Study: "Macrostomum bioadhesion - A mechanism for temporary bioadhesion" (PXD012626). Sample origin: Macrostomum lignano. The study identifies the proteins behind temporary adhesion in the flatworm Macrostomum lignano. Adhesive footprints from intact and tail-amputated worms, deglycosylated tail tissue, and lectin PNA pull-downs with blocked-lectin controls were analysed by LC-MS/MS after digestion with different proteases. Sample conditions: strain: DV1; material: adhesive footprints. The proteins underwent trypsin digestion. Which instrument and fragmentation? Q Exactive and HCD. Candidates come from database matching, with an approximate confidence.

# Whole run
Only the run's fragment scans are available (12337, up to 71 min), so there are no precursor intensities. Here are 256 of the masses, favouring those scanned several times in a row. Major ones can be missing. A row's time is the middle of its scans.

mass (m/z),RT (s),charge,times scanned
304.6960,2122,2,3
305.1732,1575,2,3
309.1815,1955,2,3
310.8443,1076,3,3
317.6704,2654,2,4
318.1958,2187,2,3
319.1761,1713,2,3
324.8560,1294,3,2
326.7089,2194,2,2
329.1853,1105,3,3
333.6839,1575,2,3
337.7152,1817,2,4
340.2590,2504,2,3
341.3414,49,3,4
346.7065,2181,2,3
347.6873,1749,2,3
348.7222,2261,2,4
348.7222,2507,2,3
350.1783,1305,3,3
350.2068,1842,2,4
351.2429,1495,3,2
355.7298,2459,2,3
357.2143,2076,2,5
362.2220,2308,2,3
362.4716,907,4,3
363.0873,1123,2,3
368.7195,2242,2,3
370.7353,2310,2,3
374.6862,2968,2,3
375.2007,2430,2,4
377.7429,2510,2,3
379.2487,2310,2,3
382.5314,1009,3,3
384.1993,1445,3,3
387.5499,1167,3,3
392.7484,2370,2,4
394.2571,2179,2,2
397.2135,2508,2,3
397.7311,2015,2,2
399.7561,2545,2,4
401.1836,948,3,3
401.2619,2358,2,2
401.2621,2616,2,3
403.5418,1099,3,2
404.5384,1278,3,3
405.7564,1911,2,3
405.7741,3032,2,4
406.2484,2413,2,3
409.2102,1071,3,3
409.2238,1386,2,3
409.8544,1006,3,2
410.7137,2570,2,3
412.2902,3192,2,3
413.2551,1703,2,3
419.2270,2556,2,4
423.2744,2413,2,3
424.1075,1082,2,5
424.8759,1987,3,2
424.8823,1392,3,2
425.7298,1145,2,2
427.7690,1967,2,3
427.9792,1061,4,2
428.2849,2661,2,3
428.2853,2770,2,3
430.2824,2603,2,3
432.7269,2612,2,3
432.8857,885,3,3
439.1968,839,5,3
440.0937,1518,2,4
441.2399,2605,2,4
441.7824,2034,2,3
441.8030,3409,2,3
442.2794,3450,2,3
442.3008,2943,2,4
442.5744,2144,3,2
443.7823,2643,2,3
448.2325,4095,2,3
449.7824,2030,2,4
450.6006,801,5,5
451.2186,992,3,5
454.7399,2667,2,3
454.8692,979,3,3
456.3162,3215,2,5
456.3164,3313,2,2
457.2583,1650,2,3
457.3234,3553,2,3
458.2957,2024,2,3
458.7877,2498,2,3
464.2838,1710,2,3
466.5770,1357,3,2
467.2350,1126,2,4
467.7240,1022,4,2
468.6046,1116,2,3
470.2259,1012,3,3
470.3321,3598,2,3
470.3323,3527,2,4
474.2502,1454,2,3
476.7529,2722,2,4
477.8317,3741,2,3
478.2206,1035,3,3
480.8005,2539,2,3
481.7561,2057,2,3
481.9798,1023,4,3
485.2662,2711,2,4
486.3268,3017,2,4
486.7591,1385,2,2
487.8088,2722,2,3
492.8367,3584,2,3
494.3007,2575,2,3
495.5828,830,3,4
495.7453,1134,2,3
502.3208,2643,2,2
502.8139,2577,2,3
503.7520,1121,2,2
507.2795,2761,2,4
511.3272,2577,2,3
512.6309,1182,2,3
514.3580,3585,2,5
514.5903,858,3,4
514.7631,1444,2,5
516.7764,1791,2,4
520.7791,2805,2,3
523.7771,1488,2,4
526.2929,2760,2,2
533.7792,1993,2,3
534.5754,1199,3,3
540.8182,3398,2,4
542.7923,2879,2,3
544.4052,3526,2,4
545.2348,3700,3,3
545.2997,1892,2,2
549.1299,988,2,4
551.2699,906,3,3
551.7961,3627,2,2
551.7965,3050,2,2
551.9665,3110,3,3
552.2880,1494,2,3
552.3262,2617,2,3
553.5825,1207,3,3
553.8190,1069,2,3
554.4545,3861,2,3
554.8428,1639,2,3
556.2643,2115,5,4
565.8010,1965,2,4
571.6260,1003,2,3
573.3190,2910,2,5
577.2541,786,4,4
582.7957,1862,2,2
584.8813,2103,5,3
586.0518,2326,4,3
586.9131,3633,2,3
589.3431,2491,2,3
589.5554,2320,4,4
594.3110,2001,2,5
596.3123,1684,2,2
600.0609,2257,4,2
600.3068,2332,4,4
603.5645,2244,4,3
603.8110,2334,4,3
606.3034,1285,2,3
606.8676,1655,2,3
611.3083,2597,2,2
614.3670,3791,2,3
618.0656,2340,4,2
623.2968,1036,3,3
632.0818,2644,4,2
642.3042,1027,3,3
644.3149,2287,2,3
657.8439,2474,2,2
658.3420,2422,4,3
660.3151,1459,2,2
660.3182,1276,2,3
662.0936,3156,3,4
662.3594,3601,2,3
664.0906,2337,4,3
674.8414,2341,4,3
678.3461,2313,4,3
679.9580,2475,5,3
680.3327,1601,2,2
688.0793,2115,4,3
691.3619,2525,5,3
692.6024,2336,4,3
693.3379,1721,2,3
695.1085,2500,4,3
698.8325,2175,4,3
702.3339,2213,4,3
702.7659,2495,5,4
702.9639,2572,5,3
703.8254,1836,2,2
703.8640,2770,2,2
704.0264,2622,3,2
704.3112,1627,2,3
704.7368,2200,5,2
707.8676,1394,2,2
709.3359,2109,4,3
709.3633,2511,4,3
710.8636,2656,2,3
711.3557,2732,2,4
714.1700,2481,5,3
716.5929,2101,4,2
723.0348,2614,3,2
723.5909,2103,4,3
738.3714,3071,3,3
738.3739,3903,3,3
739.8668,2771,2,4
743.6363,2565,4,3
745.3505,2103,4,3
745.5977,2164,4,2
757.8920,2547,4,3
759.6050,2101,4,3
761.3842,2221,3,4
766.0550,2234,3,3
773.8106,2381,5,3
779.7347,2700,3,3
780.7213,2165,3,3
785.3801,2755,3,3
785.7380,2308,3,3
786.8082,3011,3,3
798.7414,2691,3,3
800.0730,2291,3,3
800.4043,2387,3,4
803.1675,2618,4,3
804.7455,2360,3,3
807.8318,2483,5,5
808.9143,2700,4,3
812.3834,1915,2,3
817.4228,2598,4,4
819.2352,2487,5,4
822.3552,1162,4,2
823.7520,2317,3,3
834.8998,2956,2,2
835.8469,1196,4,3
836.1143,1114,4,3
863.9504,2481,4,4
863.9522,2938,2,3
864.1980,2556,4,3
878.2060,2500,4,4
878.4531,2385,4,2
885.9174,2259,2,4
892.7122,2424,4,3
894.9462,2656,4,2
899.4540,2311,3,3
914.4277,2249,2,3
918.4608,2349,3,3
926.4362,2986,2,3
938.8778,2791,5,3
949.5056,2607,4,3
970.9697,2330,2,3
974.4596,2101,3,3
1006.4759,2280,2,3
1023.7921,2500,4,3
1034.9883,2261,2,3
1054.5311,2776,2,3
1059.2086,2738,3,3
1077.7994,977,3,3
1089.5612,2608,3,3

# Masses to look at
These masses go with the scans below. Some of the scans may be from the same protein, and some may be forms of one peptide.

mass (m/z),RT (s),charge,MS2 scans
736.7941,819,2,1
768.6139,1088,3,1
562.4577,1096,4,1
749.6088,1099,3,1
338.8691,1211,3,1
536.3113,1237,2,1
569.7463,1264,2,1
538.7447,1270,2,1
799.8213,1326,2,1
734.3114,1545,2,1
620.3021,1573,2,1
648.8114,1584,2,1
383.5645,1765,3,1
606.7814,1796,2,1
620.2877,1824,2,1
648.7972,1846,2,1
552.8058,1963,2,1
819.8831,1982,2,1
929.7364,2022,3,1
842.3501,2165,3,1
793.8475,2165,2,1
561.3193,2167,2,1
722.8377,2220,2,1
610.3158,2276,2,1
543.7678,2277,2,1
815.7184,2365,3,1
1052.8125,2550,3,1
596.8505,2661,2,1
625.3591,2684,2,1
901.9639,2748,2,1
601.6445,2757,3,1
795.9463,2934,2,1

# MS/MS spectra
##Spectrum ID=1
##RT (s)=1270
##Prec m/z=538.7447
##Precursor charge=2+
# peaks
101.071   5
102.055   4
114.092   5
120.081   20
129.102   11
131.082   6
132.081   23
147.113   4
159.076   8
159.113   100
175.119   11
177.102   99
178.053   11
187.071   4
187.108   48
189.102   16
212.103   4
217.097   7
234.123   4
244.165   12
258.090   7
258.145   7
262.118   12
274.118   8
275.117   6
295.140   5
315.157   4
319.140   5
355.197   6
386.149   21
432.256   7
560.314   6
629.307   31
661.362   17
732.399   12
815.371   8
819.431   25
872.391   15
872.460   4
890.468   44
Peak identities:
- y1 +K, 147.113
- y2 +P, 244.165
- y5 +PC(cam)Q, 629.307
- y5++, 315.157
- y7 +GE, 815.371
- y8 +G, 872.391
- b2 +(cam)-FG, 262.118
- b3 +G, 319.140
- y1-H2O, 129.102
- y3-NH3, 355.197
- a1, 177.102
- a2, 234.123
- PC(cam)Q internal, 386.149
- immonium Q, 101.071
- immonium E, 102.055
- immonium F, 120.081
Rank 1: (cam)-FGGEPC(cam)QPK
ID confidence: 85%
Source protein: SCO-spondin (BOX15_Mlig000138g1, A0A267FNX5)

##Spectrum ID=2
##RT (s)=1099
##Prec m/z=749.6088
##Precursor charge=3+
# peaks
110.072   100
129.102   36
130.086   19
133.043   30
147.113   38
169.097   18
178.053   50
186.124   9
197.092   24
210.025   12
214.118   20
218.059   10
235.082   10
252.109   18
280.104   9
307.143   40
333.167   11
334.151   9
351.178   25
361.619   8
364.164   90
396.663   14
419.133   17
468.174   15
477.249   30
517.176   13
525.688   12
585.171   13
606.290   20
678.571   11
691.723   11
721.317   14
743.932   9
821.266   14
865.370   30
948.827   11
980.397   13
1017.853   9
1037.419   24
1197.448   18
Peak identities:
- y1 +K, 147.113
- y2 +C(cam), 307.143
- y3 +G, 364.164
- y4 +I, 477.249
- y5 +E, 606.290
- y6 +D, 721.317
- y8 +GS, 865.370
- y9 +D, 980.397
- y10 +G, 1037.419
- y11 +C(cam), 1197.448
- y17++, 948.827
- y18+++ +H, 678.571
- b2 +VN, 214.118
- b3 +H, 351.178
- b8++, 468.174
- b9++ +D, 525.688
- b12++ +C(cam)GD, 691.723
- b15++ +GSD, 821.266
- y1-H2O, 129.102
- y1-NH3, 130.086
- b2-NH3, 197.092
- b3-H2O, 333.167
- b3-NH3, 334.151
- b9-NH3++, 517.176
- a2, 186.124
- parent-NH3+++, 743.932
- C(cam)G internal, 218.059
- NH internal, 252.109
- immonium H, 110.072
- immonium C(cam), 133.043
Rank 1: VNHC(cam)DGHDDC(cam)GDGSDEIGC(cam)K
ID confidence: 99%
Source protein: SCO-spondin (BOX15_Mlig000138g1, A0A267FNX5)

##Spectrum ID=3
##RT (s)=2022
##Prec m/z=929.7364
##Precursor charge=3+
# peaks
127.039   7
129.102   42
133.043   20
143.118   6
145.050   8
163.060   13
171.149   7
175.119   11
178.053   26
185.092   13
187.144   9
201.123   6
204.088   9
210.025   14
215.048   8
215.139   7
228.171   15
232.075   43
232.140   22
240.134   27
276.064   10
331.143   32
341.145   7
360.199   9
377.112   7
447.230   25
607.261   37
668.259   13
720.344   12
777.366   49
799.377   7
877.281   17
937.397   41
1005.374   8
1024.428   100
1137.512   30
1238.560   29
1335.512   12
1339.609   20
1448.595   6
Peak identities:
- y1 +R, 175.119
- y2 +G, 232.140
- y3 +Q, 360.199
- y4 +S, 447.230
- y5 +C(cam), 607.261
- y6 +L, 720.344
- y7 +G, 777.366
- y8 +C(cam), 937.397
- y9 +S, 1024.428
- y10 +L, 1137.512
- y11 +T, 1238.560
- y12 +T, 1339.609
- b2 +AC(cam), 232.075
- b3 +V, 331.143
- b7, 799.377
- b11, 1335.512
- b11++, 668.259
- b12 +L, 1448.595
- LT-CO internal, 187.144
- LS internal, 201.123
- LT internal, 215.139
- VK internal, 228.171
- C(cam)D internal, 276.064
- PDQ internal, 341.145
- TC(cam)D internal, 377.112
- immonium C(cam), 133.043
Rank 1: AC(cam)VKPDQC(cam)TC(cam)DLTTLSC(cam)GLC(cam)SQGR
ID confidence: 99%
Source protein: SCO-spondin (BOX15_Mlig000138g1, A0A267FNX5)

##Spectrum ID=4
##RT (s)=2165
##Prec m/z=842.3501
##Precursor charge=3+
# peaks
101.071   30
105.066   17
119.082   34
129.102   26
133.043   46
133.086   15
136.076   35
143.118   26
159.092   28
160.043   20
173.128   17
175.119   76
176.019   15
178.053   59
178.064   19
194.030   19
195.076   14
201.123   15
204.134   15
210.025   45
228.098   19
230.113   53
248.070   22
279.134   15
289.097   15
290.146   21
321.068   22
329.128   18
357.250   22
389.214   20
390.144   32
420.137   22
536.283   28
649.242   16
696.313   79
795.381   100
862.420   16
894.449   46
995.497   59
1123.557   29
Peak identities:
- y1 +R, 175.119
- y2 +D, 290.146
- y3 +V, 389.214
- y4 +F, 536.283
- y5 +C(cam), 696.313
- y6 +V, 795.381
- y7 +V, 894.449
- y8 +T, 995.497
- y9 +Q, 1123.557
- b2 +TQ, 230.113
- b3 +C(cam), 390.144
- b5 +C(cam)V, 649.242
- TV-CO internal, 173.128
- TV internal, 201.123
- QC(cam) internal, 289.097
- C(cam)C(cam) internal, 321.068
- C(cam)C(cam)V internal, 420.137
- immonium Q, 101.071
- immonium C(cam), 133.043
- immonium Y, 136.076
Rank 1: TQC(cam)C(cam)VGYDGSNC(cam)QTVVC(cam)FVDR
ID confidence: 99%
Source protein: SCO-spondin (BOX15_Mlig000138g1, A0A267FNX5)

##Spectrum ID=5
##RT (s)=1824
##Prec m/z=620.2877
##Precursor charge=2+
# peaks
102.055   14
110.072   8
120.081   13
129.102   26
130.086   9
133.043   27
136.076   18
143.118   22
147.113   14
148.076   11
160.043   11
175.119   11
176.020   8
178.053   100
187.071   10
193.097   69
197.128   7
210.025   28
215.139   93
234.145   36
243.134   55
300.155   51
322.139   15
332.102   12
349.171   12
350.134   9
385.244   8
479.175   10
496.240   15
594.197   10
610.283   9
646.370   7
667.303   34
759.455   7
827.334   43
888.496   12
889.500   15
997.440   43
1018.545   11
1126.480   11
Peak identities:
- y1 +K, 147.113
- y2 +S, 234.145
- y3 +D, 349.171
- y4 +F, 496.240
- y5 +N, 610.283
- y6 +G, 667.303
- y7 +C(cam), 827.334
- y9 +GL, 997.440
- y10 +E, 1126.480
- b2 +IE, 243.134
- b3 +G, 300.155
- y1-H2O, 129.102
- y1-NH3, 130.086
- a2, 215.139
- EG internal, 187.071
- C(cam)GN internal, 332.102
- FDS internal, 350.134
- immonium E, 102.055
- immonium F, 120.081
- immonium C(cam), 133.043
Rank 1: IEGLC(cam)GNFDSK
ID confidence: 99%
Source protein: SCO-spondin (BOX15_Mlig000138g1, A0A267FNX5)

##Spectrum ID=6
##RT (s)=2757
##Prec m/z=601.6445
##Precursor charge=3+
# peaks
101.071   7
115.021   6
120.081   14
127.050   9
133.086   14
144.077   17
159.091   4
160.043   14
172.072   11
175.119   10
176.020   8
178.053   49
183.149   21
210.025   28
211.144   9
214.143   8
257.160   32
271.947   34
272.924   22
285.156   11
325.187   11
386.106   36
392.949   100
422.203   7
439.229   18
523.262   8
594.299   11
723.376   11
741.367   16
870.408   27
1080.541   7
Peak identities:
- y1 +R, 175.119
- y4 +SNF, 523.262
- y5 +A, 594.299
- y6 +F, 741.367
- y7 +E, 870.408
- y9 +PI, 1080.541
- b1 +(cam)-N, 172.072
- b2 +L, 285.156
- b6, 723.376
- a1, 144.077
- a2, 257.160
- PIN internal, 325.187
- PINN internal, 439.229
- immonium F, 120.081
Rank 1: (cam)-NLPINNPIEFASNFR
ID confidence: 85%
Source protein: SCO-spondin (BOX15_Mlig000138g1, A0A267FNX5)

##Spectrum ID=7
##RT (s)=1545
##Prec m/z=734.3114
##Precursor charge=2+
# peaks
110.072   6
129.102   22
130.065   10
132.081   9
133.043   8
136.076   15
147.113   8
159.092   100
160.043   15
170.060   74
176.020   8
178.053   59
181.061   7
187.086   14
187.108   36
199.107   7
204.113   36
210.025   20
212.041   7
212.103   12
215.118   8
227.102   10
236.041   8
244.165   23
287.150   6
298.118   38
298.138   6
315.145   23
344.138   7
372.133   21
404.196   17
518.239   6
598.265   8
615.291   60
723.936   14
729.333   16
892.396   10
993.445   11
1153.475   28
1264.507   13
Peak identities:
- y1 +K, 147.113
- y2 +P, 244.165
- y3 +C(cam), 404.196
- y4 +N, 518.239
- y5 +P, 615.291
- y6 +N, 729.333
- y7 +Y, 892.396
- y8 +T, 993.445
- y9 +C(cam), 1153.475
- b2 +WQ, 315.145
- y1-H2O, 129.102
- y5-NH3, 598.265
- y10-NH3, 1264.507
- b2-NH3, 298.118
- a2, 287.150
- NP internal, 212.103
- PNC(cam) internal, 372.133
- immonium C(cam), 133.043
- immonium Y, 136.076
- immonium W, 159.092
Rank 1: WQC(cam)TYNPNC(cam)PK
ID confidence: 99%
Source protein: SCO-spondin (BOX15_Mlig000138g1, A0A267FNX5)

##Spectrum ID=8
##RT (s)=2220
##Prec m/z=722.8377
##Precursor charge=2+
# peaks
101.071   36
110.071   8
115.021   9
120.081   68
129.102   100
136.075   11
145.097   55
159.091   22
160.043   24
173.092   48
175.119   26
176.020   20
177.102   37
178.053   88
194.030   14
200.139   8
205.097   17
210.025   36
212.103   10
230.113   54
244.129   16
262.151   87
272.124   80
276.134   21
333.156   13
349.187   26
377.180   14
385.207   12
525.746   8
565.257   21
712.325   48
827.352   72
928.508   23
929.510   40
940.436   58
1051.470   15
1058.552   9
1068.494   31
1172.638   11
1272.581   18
Peak identities:
- y1 +R, 175.119
- y2 +S, 262.151
- y5 +STD, 565.257
- y6 +F, 712.325
- y7 +D, 827.352
- y8 +I, 940.436
- y11 +GFQ, 1272.581
- b2 +TA, 173.092
- b3 +G, 230.113
- b4 +F, 377.180
- b10, 1068.494
- y9-H2O++, 525.746
- b3-H2O, 212.103
- b10-NH3, 1051.470
- a2, 145.097
- a4, 349.187
- GF-CO internal, 177.102
- GF internal, 205.097
- FQ internal, 276.134
- GFQ internal, 333.156
- immonium Q, 101.071
- immonium F, 120.081
Rank 1: TAGFQIDFSTDSR
ID confidence: 99%
Source protein: SCO-spondin (BOX15_Mlig000138g1, A0A267FNX5)

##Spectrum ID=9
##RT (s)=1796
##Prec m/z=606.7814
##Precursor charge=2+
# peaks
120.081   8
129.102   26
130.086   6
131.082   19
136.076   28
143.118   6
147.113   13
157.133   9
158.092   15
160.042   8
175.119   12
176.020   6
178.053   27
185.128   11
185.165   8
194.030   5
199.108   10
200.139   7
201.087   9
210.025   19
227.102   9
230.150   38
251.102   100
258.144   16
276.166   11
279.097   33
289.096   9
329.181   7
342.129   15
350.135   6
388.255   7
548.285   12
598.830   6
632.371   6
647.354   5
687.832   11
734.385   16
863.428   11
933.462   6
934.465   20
Peak identities:
- y1 +K, 147.113
- y4 +GAI, 388.255
- y5 +C(cam), 548.285
- y6 +V, 647.354
- y7 +S, 734.385
- y8 +E, 863.428
- y9 +A, 934.465
- b2 +DY, 279.097
- b3 +A, 350.135
- y1-H2O, 129.102
- y1-NH3, 130.086
- a2, 251.102
- AI-CO internal, 157.133
- AI internal, 185.128
- AE internal, 201.087
- C(cam)GA internal, 289.096
- immonium Y, 136.076
Rank 1: DYAESVC(cam)GAIK
ID confidence: 99%
Source protein: SCO-spondin (BOX15_Mlig000138g1, A0A267FNX5)

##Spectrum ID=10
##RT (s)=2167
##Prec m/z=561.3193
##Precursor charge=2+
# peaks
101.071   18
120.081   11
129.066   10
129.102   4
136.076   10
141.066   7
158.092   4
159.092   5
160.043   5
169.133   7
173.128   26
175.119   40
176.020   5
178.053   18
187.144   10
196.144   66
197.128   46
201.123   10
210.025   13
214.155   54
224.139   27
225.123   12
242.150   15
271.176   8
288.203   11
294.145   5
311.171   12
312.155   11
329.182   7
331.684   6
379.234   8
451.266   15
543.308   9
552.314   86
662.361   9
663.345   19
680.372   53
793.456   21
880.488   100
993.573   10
Peak identities:
- y1 +R, 175.119
- y2 +I, 288.203
- y3 +Y, 451.266
- y4 +T, 552.314
- y5 +Q, 680.372
- y6 +L, 793.456
- y7 +S, 880.488
- y8 +L, 993.573
- b2 +QL, 242.150
- b3 +S, 329.182
- y1-NH3, 158.092
- y2-NH3, 271.176
- y5-H2O, 662.361
- y5-NH3, 663.345
- y5-H2O++, 331.684
- b2-H2O, 224.139
- b2-NH3, 225.123
- b3-H2O, 311.171
- b3-NH3, 312.155
- a1, 101.071
- a2, 214.155
- LS-CO internal, 173.128
- LS internal, 201.123
- immonium Y, 136.076
Rank 1: QLSLQTYIR
ID confidence: 99%
Source protein: SCO-spondin (BOX15_Mlig000138g1, A0A267FNX5)

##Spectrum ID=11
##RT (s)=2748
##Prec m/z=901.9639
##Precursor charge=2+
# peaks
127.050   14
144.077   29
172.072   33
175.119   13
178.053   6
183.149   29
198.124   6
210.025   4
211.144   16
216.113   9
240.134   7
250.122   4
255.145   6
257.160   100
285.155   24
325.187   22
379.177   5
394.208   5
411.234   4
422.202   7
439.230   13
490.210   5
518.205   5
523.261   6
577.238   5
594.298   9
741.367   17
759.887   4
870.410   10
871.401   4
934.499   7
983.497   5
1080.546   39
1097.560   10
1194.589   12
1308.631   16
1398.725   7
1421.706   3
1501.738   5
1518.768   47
The same neutral mass as scan 6, at another charge and at about the same time. Recurring here: that scan's b1, b2, y1, y4, y5, y6, y7 and y9.
Peak identities:
- y1 +R, 175.119
- y4 +SNF, 523.261
- y5 +A, 594.298
- y6 +F, 741.367
- y7 +E, 870.410
- y8 +I, 983.497
- y9 +P, 1080.546
- y10 +N, 1194.589
- y11 +N, 1308.631
- y12 +I, 1421.706
- y13 +P, 1518.768
- y13++, 759.887
- b1 +(cam)-N, 172.072
- b2 +L, 285.155
- y13-NH3, 1501.738
- a1, 144.077
- a2, 257.160
- LP-CO internal, 183.149
- LP internal, 211.144
- PIN internal, 325.187
- PINN internal, 439.230
Rank 1: (cam)-NLPINNPIEFASNFR
ID confidence: 90%
Source protein: SCO-spondin (BOX15_Mlig000138g1, A0A267FNX5)

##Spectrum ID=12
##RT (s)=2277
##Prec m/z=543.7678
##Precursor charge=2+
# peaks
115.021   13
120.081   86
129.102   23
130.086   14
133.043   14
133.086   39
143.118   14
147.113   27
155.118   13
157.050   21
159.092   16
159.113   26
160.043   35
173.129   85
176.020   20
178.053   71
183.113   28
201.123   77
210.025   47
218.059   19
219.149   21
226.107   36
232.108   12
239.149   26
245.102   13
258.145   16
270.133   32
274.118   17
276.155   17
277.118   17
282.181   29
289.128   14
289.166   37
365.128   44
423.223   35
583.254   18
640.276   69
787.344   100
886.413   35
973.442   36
Peak identities:
- y1 +K, 147.113
- y2 +E, 276.155
- y3 +F, 423.223
- y4 +C(cam), 583.254
- y5 +G, 640.276
- y6 +F, 787.344
- y7 +V, 886.413
- y8 +S, 973.442
- b2 +LS, 201.123
- y1-H2O, 129.102
- y1-NH3, 130.086
- y2-H2O, 258.145
- b2-H2O, 183.113
- b3-H2O, 282.181
- a2, 173.129
- GC(cam) internal, 218.059
- FE internal, 277.118
- FGC(cam) internal, 365.128
- immonium F, 120.081
- immonium C(cam), 133.043
Rank 1: LSVFGC(cam)FEK
ID confidence: 99%
Source protein: SCO-spondin (BOX15_Mlig000138g1, A0A267FNX5)

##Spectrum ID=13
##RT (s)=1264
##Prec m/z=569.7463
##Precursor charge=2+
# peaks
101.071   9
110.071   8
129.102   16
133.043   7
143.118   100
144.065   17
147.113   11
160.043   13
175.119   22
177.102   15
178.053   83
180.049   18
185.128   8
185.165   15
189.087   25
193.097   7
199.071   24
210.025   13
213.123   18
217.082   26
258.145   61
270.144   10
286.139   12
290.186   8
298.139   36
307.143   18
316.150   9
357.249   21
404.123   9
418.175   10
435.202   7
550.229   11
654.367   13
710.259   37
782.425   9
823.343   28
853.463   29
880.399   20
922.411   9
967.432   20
Peak identities:
- y1 +K, 147.113
- y2 +C(cam), 307.143
- y3 +Q, 435.202
- y4 +D, 550.229
- y5 +C(cam), 710.259
- y6 +I, 823.343
- y7 +V, 922.411
- b2 +DT, 217.082
- b3 +V, 316.150
- y1-H2O, 129.102
- y3-NH3, 418.175
- b2-H2O, 199.071
- b3-H2O, 298.139
- a2, 189.087
- C(cam)DQ internal, 404.123
- immonium Q, 101.071
- immonium C(cam), 133.043
Rank 1: DTVIC(cam)DQC(cam)K
ID confidence: 99%
Source protein: SCO-spondin (BOX15_Mlig000138g1, A0A267FNX5)

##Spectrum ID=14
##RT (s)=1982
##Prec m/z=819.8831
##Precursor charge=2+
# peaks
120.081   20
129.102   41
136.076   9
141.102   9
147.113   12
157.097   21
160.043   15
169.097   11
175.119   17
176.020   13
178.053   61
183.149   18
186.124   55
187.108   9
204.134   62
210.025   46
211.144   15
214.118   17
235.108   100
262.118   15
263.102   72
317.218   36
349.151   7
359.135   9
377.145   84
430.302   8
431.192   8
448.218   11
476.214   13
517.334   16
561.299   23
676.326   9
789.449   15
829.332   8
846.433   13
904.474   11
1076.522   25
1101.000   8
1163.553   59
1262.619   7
Peak identities:
- y1 +K, 147.113
- y2 +G, 204.134
- y3 +I, 317.218
- y4 +I, 430.302
- y5 +S, 517.334
- y8 +GSQ, 789.449
- y9 +D, 904.474
- y11 +GD, 1076.522
- y12 +S, 1163.553
- y13 +V, 1262.619
- b2 +DF, 263.102
- b3 +N, 377.145
- b4 +V, 476.214
- y1-H2O, 129.102
- y2-H2O, 186.124
- y2-NH3, 187.108
- b3-H2O, 359.135
- a2, 235.108
- a3, 349.151
- a4, 448.218
- NV internal, 214.118
- FN internal, 262.118
- immonium F, 120.081
Rank 1: DFNVSGDDGSQSIIGK
ID confidence: 99%
Source protein: SCO-spondin (BOX15_Mlig000138g1, A0A267FNX5)

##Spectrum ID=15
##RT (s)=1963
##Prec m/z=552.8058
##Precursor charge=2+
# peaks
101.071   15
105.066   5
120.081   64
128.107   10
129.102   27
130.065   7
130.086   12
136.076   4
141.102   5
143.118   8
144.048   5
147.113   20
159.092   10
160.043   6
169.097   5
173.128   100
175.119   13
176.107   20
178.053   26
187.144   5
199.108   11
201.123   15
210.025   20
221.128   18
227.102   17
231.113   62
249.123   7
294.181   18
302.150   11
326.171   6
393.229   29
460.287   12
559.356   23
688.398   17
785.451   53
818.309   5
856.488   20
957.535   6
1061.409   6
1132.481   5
Peak identities:
- y1 +R, 175.119
- y4 +TAI, 460.287
- y5 +V, 559.356
- y6 +E, 688.398
- y7 +P, 785.451
- y7++, 393.229
- y8 +A, 856.488
- y9 +T, 957.535
- b2 +FT, 249.123
- b2-H2O, 231.113
- b3-H2O, 302.150
- a2, 221.128
- AP-CO internal, 141.102
- AP internal, 169.097
- VT-CO internal, 173.128
- PE-CO internal, 199.108
- VT internal, 201.123
- PE internal, 227.102
- PEV internal, 326.171
- immonium F, 120.081
Rank 1: FTAPEVTAIR
ID confidence: 99%
Source protein: SCO-spondin (BOX15_Mlig000138g1, A0A267FNX5)

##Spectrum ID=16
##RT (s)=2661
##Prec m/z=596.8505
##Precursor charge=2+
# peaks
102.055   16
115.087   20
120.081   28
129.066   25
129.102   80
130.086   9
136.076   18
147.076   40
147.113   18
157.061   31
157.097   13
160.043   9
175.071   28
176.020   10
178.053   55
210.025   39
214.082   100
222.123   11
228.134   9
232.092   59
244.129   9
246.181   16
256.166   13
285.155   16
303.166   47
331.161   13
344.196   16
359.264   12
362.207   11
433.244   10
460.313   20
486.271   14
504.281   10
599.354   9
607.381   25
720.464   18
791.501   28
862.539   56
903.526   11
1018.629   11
Peak identities:
- y1 +K, 147.113
- y2 +V, 246.181
- y3 +L, 359.264
- y4 +T, 460.313
- y5 +F, 607.381
- y6 +I, 720.464
- y7 +A, 791.501
- y8 +A, 862.539
- y10 +GV, 1018.629
- b2 +SS, 175.071
- b3 +G, 232.092
- b4 +V, 331.161
- y1-H2O, 129.102
- y1-NH3, 130.086
- b2-H2O, 157.061
- b3-H2O, 214.082
- a2, 147.076
- a4, 303.166
- GV internal, 157.097
- GVA internal, 228.134
- SGV internal, 244.129
- AAI internal, 256.166
- IFT-H2O internal, 344.196
- IFT internal, 362.207
- AIFT internal, 433.244
- immonium F, 120.081
Rank 1: SSGVAAIFTLVK
ID confidence: 99%
Source protein: a variant or close relative of SCO-spondin (BOX15_Mlig000138g1, A0A267FNX5)

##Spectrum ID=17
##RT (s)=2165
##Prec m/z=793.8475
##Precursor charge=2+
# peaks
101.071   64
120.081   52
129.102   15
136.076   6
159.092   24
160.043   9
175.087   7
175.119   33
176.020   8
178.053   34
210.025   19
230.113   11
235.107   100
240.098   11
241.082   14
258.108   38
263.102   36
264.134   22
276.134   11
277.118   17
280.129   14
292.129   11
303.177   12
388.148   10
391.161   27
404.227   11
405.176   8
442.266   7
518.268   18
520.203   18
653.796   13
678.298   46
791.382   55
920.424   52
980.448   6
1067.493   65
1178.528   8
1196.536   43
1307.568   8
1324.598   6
Peak identities:
- y1 +R, 175.119
- y2 +Q, 303.177
- y3 +T, 404.227
- y4 +N, 518.268
- y5 +C(cam), 678.298
- y6 +L, 791.382
- y7 +E, 920.424
- y8 +F, 1067.493
- y9 +E, 1196.536
- y10 +Q, 1324.598
- b2 +DF, 263.102
- b3 +Q, 391.161
- b4 +E, 520.203
- y9-H2O, 1178.528
- y10-NH3, 1307.568
- y10-H2O++, 653.796
- a2, 235.107
- TQ internal, 230.113
- QE-H2O internal, 240.098
- QE internal, 258.108
- FQ internal, 276.134
- EF internal, 277.118
- FQE internal, 405.176
- immonium Q, 101.071
- immonium F, 120.081
Rank 1: DFQEFELC(cam)NTQR
ID confidence: 99%
Source protein: SCO-spondin (BOX15_Mlig000138g1, A0A267FNX5)

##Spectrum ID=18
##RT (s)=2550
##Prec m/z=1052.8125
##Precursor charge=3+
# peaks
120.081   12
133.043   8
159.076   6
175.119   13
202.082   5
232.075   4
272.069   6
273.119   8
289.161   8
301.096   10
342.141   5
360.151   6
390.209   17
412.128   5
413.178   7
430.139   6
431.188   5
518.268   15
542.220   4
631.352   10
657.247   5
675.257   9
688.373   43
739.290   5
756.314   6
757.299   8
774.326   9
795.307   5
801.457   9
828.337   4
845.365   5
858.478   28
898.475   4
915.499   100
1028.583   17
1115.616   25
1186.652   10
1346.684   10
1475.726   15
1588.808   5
Peak identities:
- y1 +R, 175.119
- y2 +N, 289.161
- y3 +T, 390.209
- y4 +Q, 518.268
- y5 +L, 631.352
- y6 +G, 688.373
- y7 +L, 801.457
- y8 +G, 858.478
- y9 +G, 915.499
- y10 +I, 1028.583
- y11 +S, 1115.616
- y12 +A, 1186.652
- y13 +C(cam), 1346.684
- y14 +E, 1475.726
- y15 +I, 1588.808
- b2 +SA, 159.076
- b3 +N, 273.119
- b4 +S, 360.151
- b5 +A, 431.188
- b7 +ED, 675.257
- b8 +V, 774.326
- b9 +A, 845.365
- y9-NH3, 898.475
- b4-H2O, 342.141
- b5-H2O, 413.178
- b6-H2O, 542.220
- b7-H2O, 657.247
- b8-H2O, 756.314
- b8-NH3, 757.299
- b9-NH3, 828.337
- NS internal, 202.082
- C(cam)A internal, 232.075
- immonium F, 120.081
- immonium C(cam), 133.043
Rank 1: SANSAEDVATC(cam)SNNFIEC(cam)ASIGGLGLQTNR
ID confidence: 99%
Source protein: SCO-spondin (BOX15_Mlig000138g1, A0A267FNX5)

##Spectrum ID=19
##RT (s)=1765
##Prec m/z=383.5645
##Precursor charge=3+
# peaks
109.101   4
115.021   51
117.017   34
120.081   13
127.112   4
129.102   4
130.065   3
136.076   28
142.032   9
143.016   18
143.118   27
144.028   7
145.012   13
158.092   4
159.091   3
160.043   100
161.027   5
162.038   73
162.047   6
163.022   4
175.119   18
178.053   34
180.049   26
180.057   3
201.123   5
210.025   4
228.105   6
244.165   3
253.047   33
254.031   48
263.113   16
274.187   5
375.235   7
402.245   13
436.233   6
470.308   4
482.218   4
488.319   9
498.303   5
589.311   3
Peak identities:
- y1 +R, 175.119
- y2 +V, 274.187
- y3 +T, 375.235
- y4 +L, 488.319
- b5, 498.303
- y1-NH3, 158.092
- y4-H2O, 470.308
- immonium Y, 136.076
Rank 1: KGVNVYLTVR
ID confidence: 90%
Source protein: SCO-spondin (BOX15_Mlig000138g1, A0A267FNX5)

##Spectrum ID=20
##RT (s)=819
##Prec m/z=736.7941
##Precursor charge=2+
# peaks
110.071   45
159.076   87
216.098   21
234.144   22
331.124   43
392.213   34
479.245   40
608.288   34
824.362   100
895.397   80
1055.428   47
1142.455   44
Peak identities:
- y2 +SK, 234.144
- y4 +SA, 392.213
- y5 +S, 479.245
- y6 +E, 608.288
- y8 +SE, 824.362
- y9 +A, 895.397
- y10 +C(cam), 1055.428
- y11 +S, 1142.455
- b2 +TG, 159.076
- b3 +G, 216.098
- b4 +D, 331.124
Rank 1: TGGDSC(cam)ASEESSASK
ID confidence: 99%
Source protein: SCO-spondin (BOX15_Mlig000138g1, A0A267FNX5)

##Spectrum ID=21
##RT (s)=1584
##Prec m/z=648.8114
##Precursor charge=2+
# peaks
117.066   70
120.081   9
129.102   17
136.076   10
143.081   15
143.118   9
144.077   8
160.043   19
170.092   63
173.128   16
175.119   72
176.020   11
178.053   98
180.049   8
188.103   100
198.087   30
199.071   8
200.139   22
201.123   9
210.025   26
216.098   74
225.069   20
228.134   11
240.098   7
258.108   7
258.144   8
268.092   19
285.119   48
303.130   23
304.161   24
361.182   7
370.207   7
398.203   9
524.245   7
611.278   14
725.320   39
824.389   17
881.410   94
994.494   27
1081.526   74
Peak identities:
- y1 +R, 175.119
- y3 +AD, 361.182
- y4 +Y, 524.245
- y5 +S, 611.278
- y6 +N, 725.320
- y7 +V, 824.389
- y8 +G, 881.410
- y9 +L, 994.494
- y10 +S, 1081.526
- b2 +(cam)-SA, 216.098
- b3 +S, 303.130
- b2-H2O, 198.087
- b3-H2O, 285.119
- b4-H2O, 398.203
- a1, 117.066
- a2, 188.103
- SL-CO internal, 173.128
- SL internal, 201.123
- SLG internal, 258.144
- immonium Y, 136.076
Rank 1: (cam)-SASLGVNSYADR
ID confidence: 65%
Source protein: SCO-spondin (BOX15_Mlig000138g1, A0A267FNX5), if the peptide is right

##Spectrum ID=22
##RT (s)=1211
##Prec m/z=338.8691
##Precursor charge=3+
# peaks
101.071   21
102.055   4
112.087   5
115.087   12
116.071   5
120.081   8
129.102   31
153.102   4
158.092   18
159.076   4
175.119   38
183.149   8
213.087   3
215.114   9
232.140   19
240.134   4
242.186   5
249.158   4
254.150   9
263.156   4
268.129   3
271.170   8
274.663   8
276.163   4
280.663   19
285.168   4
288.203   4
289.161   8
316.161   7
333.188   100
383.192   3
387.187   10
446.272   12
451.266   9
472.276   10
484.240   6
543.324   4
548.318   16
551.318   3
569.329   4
Peak identities:
- y1 +R, 175.119
- y2 +G, 232.140
- y3 +T, 333.188
- y4 +I, 446.272
- y5 +P, 543.324
- b2 +LK, 242.186
- b4 +ET, 472.276
- b5 +P, 569.329
- b5++, 285.168
- y1-NH3, 158.092
- y2-NH3, 215.114
- y3-NH3, 316.161
- b5-H2O, 551.318
- b5-H2O++, 276.163
- TG internal, 159.076
- immonium E, 102.055
- immonium R-NH3, 112.087
Rank 1: LKETPITGR
ID confidence: 98%
Source protein: SCO-spondin (BOX15_Mlig000138g1, A0A267FNX5)

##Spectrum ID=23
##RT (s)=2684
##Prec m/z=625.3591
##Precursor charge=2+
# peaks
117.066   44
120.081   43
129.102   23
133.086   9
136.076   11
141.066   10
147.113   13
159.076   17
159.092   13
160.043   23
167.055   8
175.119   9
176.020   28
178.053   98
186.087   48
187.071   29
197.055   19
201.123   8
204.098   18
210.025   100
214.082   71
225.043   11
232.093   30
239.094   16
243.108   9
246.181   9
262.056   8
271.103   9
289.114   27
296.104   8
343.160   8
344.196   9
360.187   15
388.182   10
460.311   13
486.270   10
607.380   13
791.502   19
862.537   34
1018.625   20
Compared with scan 16, this peptide measures about 57.02 Da heavier. Shared peaks include that scan's y1, y2, y4, y5, y7, y8 and y10. Shifted by that mass: scan 16's b2 to 232.093, b3 to 289.114, b4 to 388.182.
Peak identities:
- y1 +K, 147.113
- y2 +V, 246.181
- y4 +TL, 460.311
- y5 +F, 607.380
- y7 +AI, 791.502
- y8 +A, 862.537
- y10 +GV, 1018.625
- b2 +(cam)-SS, 232.093
- b3 +G, 289.114
- b4 +V, 388.182
- y1-H2O, 129.102
- b2-H2O, 214.082
- b3-H2O, 271.103
- a1, 117.066
- a2, 204.098
- a4, 360.187
- immonium F, 120.081
Rank 1: (cam)-SSGVAAIFTLVK
ID confidence: 60%
Source protein: a variant or close relative of SCO-spondin (BOX15_Mlig000138g1, A0A267FNX5), if the peptide is right

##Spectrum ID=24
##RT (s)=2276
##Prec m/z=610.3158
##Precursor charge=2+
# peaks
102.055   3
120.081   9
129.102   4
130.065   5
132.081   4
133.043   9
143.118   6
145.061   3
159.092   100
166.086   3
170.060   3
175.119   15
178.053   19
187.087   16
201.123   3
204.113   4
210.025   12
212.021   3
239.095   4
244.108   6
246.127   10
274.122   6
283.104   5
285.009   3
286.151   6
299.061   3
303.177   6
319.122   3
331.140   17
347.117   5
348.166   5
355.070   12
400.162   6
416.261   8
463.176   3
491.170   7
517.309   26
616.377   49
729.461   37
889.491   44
Peak identities:
- y1 +R, 175.119
- y2 +Q, 303.177
- y3 +L, 416.261
- y4 +T, 517.309
- y5 +V, 616.377
- y6 +I, 729.461
- y7 +C(cam), 889.491
- b2 +SG, 145.061
- b3 +W, 331.140
- b4 +C(cam), 491.170
- y2-NH3, 286.151
- a4, 463.176
- VT internal, 201.123
- GW internal, 244.108
- C(cam)I-CO internal, 246.127
- C(cam)I internal, 274.122
- WC(cam)-CO internal, 319.122
- WC(cam) internal, 347.117
- immonium C(cam), 133.043
- immonium W, 159.092
Rank 1: SGWC(cam)IVTLQR
ID confidence: 99%
Source protein: SCO-spondin (BOX15_Mlig000138g1, A0A267FNX5)

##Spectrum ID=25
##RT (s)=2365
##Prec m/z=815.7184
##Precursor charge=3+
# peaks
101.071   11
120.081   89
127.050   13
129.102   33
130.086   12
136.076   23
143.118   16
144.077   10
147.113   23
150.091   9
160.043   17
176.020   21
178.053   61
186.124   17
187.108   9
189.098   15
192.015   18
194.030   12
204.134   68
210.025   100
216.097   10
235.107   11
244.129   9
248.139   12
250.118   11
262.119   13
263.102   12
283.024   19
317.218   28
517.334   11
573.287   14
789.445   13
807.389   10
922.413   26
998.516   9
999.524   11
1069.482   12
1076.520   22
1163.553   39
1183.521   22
Against scan 14, this peptide measures about 806.38 Da heavier. Recurring here: that scan's y1, y2, y3, y5, y8, y11 and y12. Moved by the same mass: scan 14's b2 to 1069.482 (b9 here), b3 to 1183.521 (b10 here).
Peak identities:
- y1 +K, 147.113
- y2 +G, 204.134
- y3 +I, 317.218
- y5 +SI, 517.334
- y8 +GSQ, 789.445
- y11 +GDD, 1076.520
- y12 +S, 1163.553
- b2 +KD, 244.129
- b5 +ESI, 573.287
- b7 +SF, 807.389
- b8 +D, 922.413
- b9 +F, 1069.482
- b10 +N, 1183.521
- y1-H2O, 129.102
- y1-NH3, 130.086
- y2-H2O, 186.124
- y2-NH3, 187.108
- SQ internal, 216.097
- SF internal, 235.107
- FN internal, 262.119
- FD internal, 263.102
- immonium Q, 101.071
- immonium F, 120.081
Rank 1: KDESISFDFNVSGDDGSQSIIGK
ID confidence: 99%
Source protein: SCO-spondin (BOX15_Mlig000138g1, A0A267FNX5)

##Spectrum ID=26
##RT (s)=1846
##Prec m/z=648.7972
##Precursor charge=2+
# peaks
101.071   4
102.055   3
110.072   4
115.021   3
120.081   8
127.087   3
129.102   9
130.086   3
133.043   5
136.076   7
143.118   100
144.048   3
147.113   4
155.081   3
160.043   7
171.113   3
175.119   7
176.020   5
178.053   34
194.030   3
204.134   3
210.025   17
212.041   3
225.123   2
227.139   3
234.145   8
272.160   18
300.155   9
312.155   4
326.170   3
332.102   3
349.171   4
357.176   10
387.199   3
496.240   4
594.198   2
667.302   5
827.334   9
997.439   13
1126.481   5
Relative to scan 5, the neutral mass is about 57.02 Da heavier. Recurring here: scan 5's y1, y2, y3, y4, y6, y7, y9 and y10. Shifted by that mass: scan 5's b2 to 300.155, b3 to 357.176.
Peak identities:
- y1 +K, 147.113
- y2 +S, 234.145
- y3 +D, 349.171
- y4 +F, 496.240
- y6 +GN, 667.302
- y7 +C(cam), 827.334
- y9 +GL, 997.439
- y10 +E, 1126.481
- b1 +(cam)-I, 171.113
- b2 +E, 300.155
- b3 +G, 357.176
- y1-H2O, 129.102
- y1-NH3, 130.086
- a1, 143.118
- a2, 272.160
- C(cam)GN internal, 332.102
- immonium E, 102.055
- immonium F, 120.081
- immonium C(cam), 133.043
Rank 1: (cam)-IEGLC(cam)GNFDSK
ID confidence: 85%
Source protein: SCO-spondin (BOX15_Mlig000138g1, A0A267FNX5)

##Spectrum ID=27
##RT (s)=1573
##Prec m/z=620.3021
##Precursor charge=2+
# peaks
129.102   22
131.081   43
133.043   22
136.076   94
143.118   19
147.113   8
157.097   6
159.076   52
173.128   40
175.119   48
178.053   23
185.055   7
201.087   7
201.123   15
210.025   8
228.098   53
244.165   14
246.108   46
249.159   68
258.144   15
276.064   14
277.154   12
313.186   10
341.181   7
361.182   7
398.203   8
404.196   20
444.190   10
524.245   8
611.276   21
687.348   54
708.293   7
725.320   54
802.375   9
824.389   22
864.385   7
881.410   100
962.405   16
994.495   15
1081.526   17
Peak identities:
- y1 +R, 175.119
- y3 +AD, 361.182
- y4 +Y, 524.245
- y5 +S, 611.276
- y6 +N, 725.320
- y7 +V, 824.389
- y8 +G, 881.410
- y9 +L, 994.495
- y10 +S, 1081.526
- b2 +SA, 159.076
- b3 +S, 246.108
- y6-NH3, 708.293
- y8-NH3, 864.385
- b3-H2O, 228.098
- b4-H2O, 341.181
- b5-H2O, 398.203
- a2, 131.081
- GV-CO internal, 129.102
- GV internal, 157.097
- SL-CO internal, 173.128
- SL internal, 201.123
- SLG internal, 258.144
- immonium Y, 136.076
Rank 1: SASLGVNSYADR
ID confidence: 99%
Source protein: SCO-spondin (BOX15_Mlig000138g1, A0A267FNX5)

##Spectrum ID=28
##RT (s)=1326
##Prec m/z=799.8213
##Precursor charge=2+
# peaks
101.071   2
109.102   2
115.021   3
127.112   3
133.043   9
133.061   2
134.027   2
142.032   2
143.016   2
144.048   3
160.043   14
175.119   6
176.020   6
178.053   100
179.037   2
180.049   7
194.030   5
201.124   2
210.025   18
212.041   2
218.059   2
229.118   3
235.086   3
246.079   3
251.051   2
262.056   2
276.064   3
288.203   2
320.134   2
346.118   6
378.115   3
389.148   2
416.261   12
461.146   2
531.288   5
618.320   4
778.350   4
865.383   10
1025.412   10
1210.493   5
Peak identities:
- y1 +R, 175.119
- y2 +L, 288.203
- y4 +GA, 416.261
- y5 +N(deam), 531.288
- y6 +S, 618.320
- y7 +C(cam), 778.350
- y8 +S, 865.383
- y9 +C(cam), 1025.412
- y11 +GQ, 1210.493
- b2 +ID, 229.118
- b3 +C(cam), 389.148
- a2, 201.124
- C(cam)GQ internal, 346.118
- DC(cam)GQ internal, 461.146
- immonium Q, 101.071
- immonium C(cam), 133.043
Rank 1: IDC(cam)GQC(cam)SC(cam)SN(deam)GALR
ID confidence: 99%
Source protein: SCO-spondin (BOX15_Mlig000138g1, A0A267FNX5)

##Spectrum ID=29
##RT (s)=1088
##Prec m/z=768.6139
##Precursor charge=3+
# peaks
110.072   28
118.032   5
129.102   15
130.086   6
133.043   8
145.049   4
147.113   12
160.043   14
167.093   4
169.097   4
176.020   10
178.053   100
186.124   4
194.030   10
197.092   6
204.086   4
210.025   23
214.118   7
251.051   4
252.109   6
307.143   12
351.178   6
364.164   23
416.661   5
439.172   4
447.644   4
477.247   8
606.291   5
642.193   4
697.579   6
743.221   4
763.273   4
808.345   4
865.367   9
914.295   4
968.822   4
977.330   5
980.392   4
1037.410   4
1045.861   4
Against scan 2, the neutral mass is about 57.02 Da heavier. The peaks in common include that scan's y1, y2, y3, y4, y5, y8, y9 and y10. Moved by the same mass, divided by the ion's charge: scan 2's y17++ to 977.330, y18+++ to 697.579.
Peak identities:
- y1 +K, 147.113
- y2 +C(cam), 307.143
- y3 +G, 364.164
- y4 +I, 477.247
- y5 +E, 606.291
- y7 +SD, 808.345
- y8 +G, 865.367
- y9 +D, 980.392
- y10 +G, 1037.410
- y17++, 977.330
- y18++ +H, 1045.861
- y18+++, 697.579
- b2 +VN, 214.118
- b3 +H, 351.178
- b7++, 439.172
- b16++, 914.295
- y1-H2O, 129.102
- y1-NH3, 130.086
- y17-NH3++, 968.822
- b2-NH3, 197.092
- a2, 186.124
- NH internal, 252.109
- immonium H, 110.072
- immonium C(cam), 133.043
Rank 1: VNHC(cam)DGH(cam)DDC(cam)GDGSDEIGC(cam)K
ID confidence: 65%
Runners-up: VNHC(cam)D(cam)GHDDC(cam)GDGSDEIGC(cam)K (confidence 5%)
The peaks do not settle the modification site.
Source protein: SCO-spondin (BOX15_Mlig000138g1, A0A267FNX5), if the peptide is right

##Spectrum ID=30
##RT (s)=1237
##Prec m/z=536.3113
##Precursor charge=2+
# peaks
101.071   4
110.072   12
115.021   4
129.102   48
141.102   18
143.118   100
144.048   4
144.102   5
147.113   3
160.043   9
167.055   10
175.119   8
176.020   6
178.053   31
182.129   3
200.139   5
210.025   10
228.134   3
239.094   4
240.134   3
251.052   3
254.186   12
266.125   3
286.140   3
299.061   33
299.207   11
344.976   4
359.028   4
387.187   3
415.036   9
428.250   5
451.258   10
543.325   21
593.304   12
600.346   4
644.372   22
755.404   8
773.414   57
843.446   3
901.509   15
Against scan 22, the neutral mass is about 57.02 Da heavier. The peaks in common include scan 22's y1 and y5. Moved by the same mass: that scan's b2 to 299.207.
Peak identities:
- y1 +R, 175.119
- y5, 543.325
- y6 +T, 644.372
- y7 +E, 773.414
- y8 +K, 901.509
- y8++, 451.258
- b2 +(cam)-LK, 299.207
- b3 +E, 428.250
- y7-H2O, 755.404
- a1, 143.118
Rank 1: (cam)-LKETPITGR
ID confidence: 85%
Source protein: SCO-spondin (BOX15_Mlig000138g1, A0A267FNX5)

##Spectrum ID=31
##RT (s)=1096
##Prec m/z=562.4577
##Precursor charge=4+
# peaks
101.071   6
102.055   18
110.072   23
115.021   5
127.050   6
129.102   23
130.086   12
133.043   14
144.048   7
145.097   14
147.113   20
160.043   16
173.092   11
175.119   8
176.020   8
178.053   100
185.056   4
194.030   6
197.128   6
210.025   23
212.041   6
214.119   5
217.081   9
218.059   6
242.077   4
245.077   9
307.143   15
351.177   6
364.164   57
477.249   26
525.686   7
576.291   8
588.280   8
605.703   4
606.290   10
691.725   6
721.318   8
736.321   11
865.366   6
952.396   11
Same neutral mass as scan 2, in a different charge state and at about the same time. Recurring here: that scan's b12++, y1, y2, y3, y4, y5, y6 and y8.
Peak identities:
- y1 +K, 147.113
- y2 +C(cam), 307.143
- y3 +G, 364.164
- y4 +I, 477.249
- y5 +E, 606.290
- y6 +D, 721.318
- y8 +GS, 865.366
- b2 +VN, 214.119
- b3 +H, 351.177
- b9++, 525.686
- b10++ +C(cam), 605.703
- b12++ +GD, 691.725
- y1-H2O, 129.102
- y1-NH3, 130.086
- y5-H2O, 588.280
- immonium E, 102.055
- immonium H, 110.072
- immonium C(cam), 133.043
Rank 1: VNHC(cam)DGHDDC(cam)GDGSDEIGC(cam)K
ID confidence: 99%
Source protein: SCO-spondin (BOX15_Mlig000138g1, A0A267FNX5)

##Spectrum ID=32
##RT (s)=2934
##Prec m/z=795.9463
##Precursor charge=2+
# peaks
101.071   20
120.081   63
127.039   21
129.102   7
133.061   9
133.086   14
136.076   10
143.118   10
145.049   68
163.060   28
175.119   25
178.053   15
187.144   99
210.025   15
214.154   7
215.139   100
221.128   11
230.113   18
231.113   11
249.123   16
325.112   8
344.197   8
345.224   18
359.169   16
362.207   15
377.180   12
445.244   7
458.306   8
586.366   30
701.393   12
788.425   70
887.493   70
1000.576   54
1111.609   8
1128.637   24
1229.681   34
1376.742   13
Peak identities:
- y1 +R, 175.119
- y3 +GL, 345.224
- y4 +L, 458.306
- y5 +Q, 586.366
- y6 +D, 701.393
- y7 +S, 788.425
- y8 +V, 887.493
- y9 +L, 1000.576
- y10 +Q, 1128.637
- y11 +T, 1229.681
- y12 +F, 1376.742
- b2 +TL, 215.139
- b3 +F, 362.207
- y10-NH3, 1111.609
- b3-H2O, 344.197
- b4-H2O, 445.244
- a2, 187.144
- FT-CO internal, 221.128
- TQ internal, 230.113
- FT-H2O internal, 231.113
- FT internal, 249.123
- FTQ-H2O internal, 359.169
- FTQ internal, 377.180
- immonium Q, 101.071
- immonium F, 120.081
Rank 1: TLFTQLVSDQLGLR
ID confidence: 99%
Source protein: SCO-spondin (BOX15_Mlig000138g1, A0A267FNX5)

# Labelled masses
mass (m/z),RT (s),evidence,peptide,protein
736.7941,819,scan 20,TGGDSC(cam)ASEESSASK,SCO-spondin (A0A267FNX5)
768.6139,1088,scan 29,VNHC(cam)DGH(cam)DDC(cam)GDGSDEIGC(cam)K (uncertain),"SCO-spondin (A0A267FNX5), if the peptide is right"
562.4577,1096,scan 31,VNHC(cam)DGHDDC(cam)GDGSDEIGC(cam)K,SCO-spondin (A0A267FNX5)
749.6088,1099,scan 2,VNHC(cam)DGHDDC(cam)GDGSDEIGC(cam)K,SCO-spondin (A0A267FNX5)
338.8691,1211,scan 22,LKETPITGR,SCO-spondin (A0A267FNX5)
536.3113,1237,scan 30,(cam)-LKETPITGR,SCO-spondin (A0A267FNX5)
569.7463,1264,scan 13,DTVIC(cam)DQC(cam)K,SCO-spondin (A0A267FNX5)
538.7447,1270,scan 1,(cam)-FGGEPC(cam)QPK,SCO-spondin (A0A267FNX5)
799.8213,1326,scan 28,IDC(cam)GQC(cam)SC(cam)SN(deam)GALR,SCO-spondin (A0A267FNX5)
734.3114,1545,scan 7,WQC(cam)TYNPNC(cam)PK,SCO-spondin (A0A267FNX5)
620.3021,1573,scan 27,SASLGVNSYADR,SCO-spondin (A0A267FNX5)
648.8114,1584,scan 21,(cam)-SASLGVNSYADR (uncertain),"SCO-spondin (A0A267FNX5), if the peptide is right"
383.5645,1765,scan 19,KGVNVYLTVR,SCO-spondin (A0A267FNX5)
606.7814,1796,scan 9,DYAESVC(cam)GAIK,SCO-spondin (A0A267FNX5)
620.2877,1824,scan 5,IEGLC(cam)GNFDSK,SCO-spondin (A0A267FNX5)
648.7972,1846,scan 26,(cam)-IEGLC(cam)GNFDSK,SCO-spondin (A0A267FNX5)
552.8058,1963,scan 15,FTAPEVTAIR,SCO-spondin (A0A267FNX5)
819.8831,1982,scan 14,DFNVSGDDGSQSIIGK,SCO-spondin (A0A267FNX5)
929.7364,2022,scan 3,AC(cam)VKPDQC(cam)TC(cam)DLTTLSC(cam)GLC(cam)SQGR,SCO-spondin (A0A267FNX5)
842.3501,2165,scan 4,TQC(cam)C(cam)VGYDGSNC(cam)QTVVC(cam)FVDR,SCO-spondin (A0A267FNX5)
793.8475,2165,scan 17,DFQEFELC(cam)NTQR,SCO-spondin (A0A267FNX5)
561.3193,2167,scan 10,QLSLQTYIR,SCO-spondin (A0A267FNX5)
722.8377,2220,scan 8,TAGFQIDFSTDSR,SCO-spondin (A0A267FNX5)
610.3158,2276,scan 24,SGWC(cam)IVTLQR,SCO-spondin (A0A267FNX5)
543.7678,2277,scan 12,LSVFGC(cam)FEK,SCO-spondin (A0A267FNX5)
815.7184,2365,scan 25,KDESISFDFNVSGDDGSQSIIGK,SCO-spondin (A0A267FNX5)
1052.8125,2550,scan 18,SANSAEDVATC(cam)SNNFIEC(cam)ASIGGLGLQTNR,SCO-spondin (A0A267FNX5)
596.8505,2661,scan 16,SSGVAAIFTLVK,a variant or close relative of SCO-spondin (A0A267FNX5)
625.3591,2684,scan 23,(cam)-SSGVAAIFTLVK (uncertain),"a variant or close relative of SCO-spondin (A0A267FNX5), if the peptide is right"
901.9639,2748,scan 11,(cam)-NLPINNPIEFASNFR,SCO-spondin (A0A267FNX5)
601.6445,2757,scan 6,(cam)-NLPINNPIEFASNFR,SCO-spondin (A0A267FNX5)
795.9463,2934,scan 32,TLFTQLVSDQLGLR,SCO-spondin (A0A267FNX5)

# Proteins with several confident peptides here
- Scans 1, 2, 3, 4, 5, 6, 7, 8, 9, 10, 11, 12, 13, 14, 15, 16, 17, 18, 19, 20, 22, 24, 25, 26, 27, 28, 30, 31 and 32: 25 peptides of SCO-spondin (BOX15_Mlig000138g1, A0A267FNX5) or of its close relatives. Scans 21, 23 and 29 may belong here too.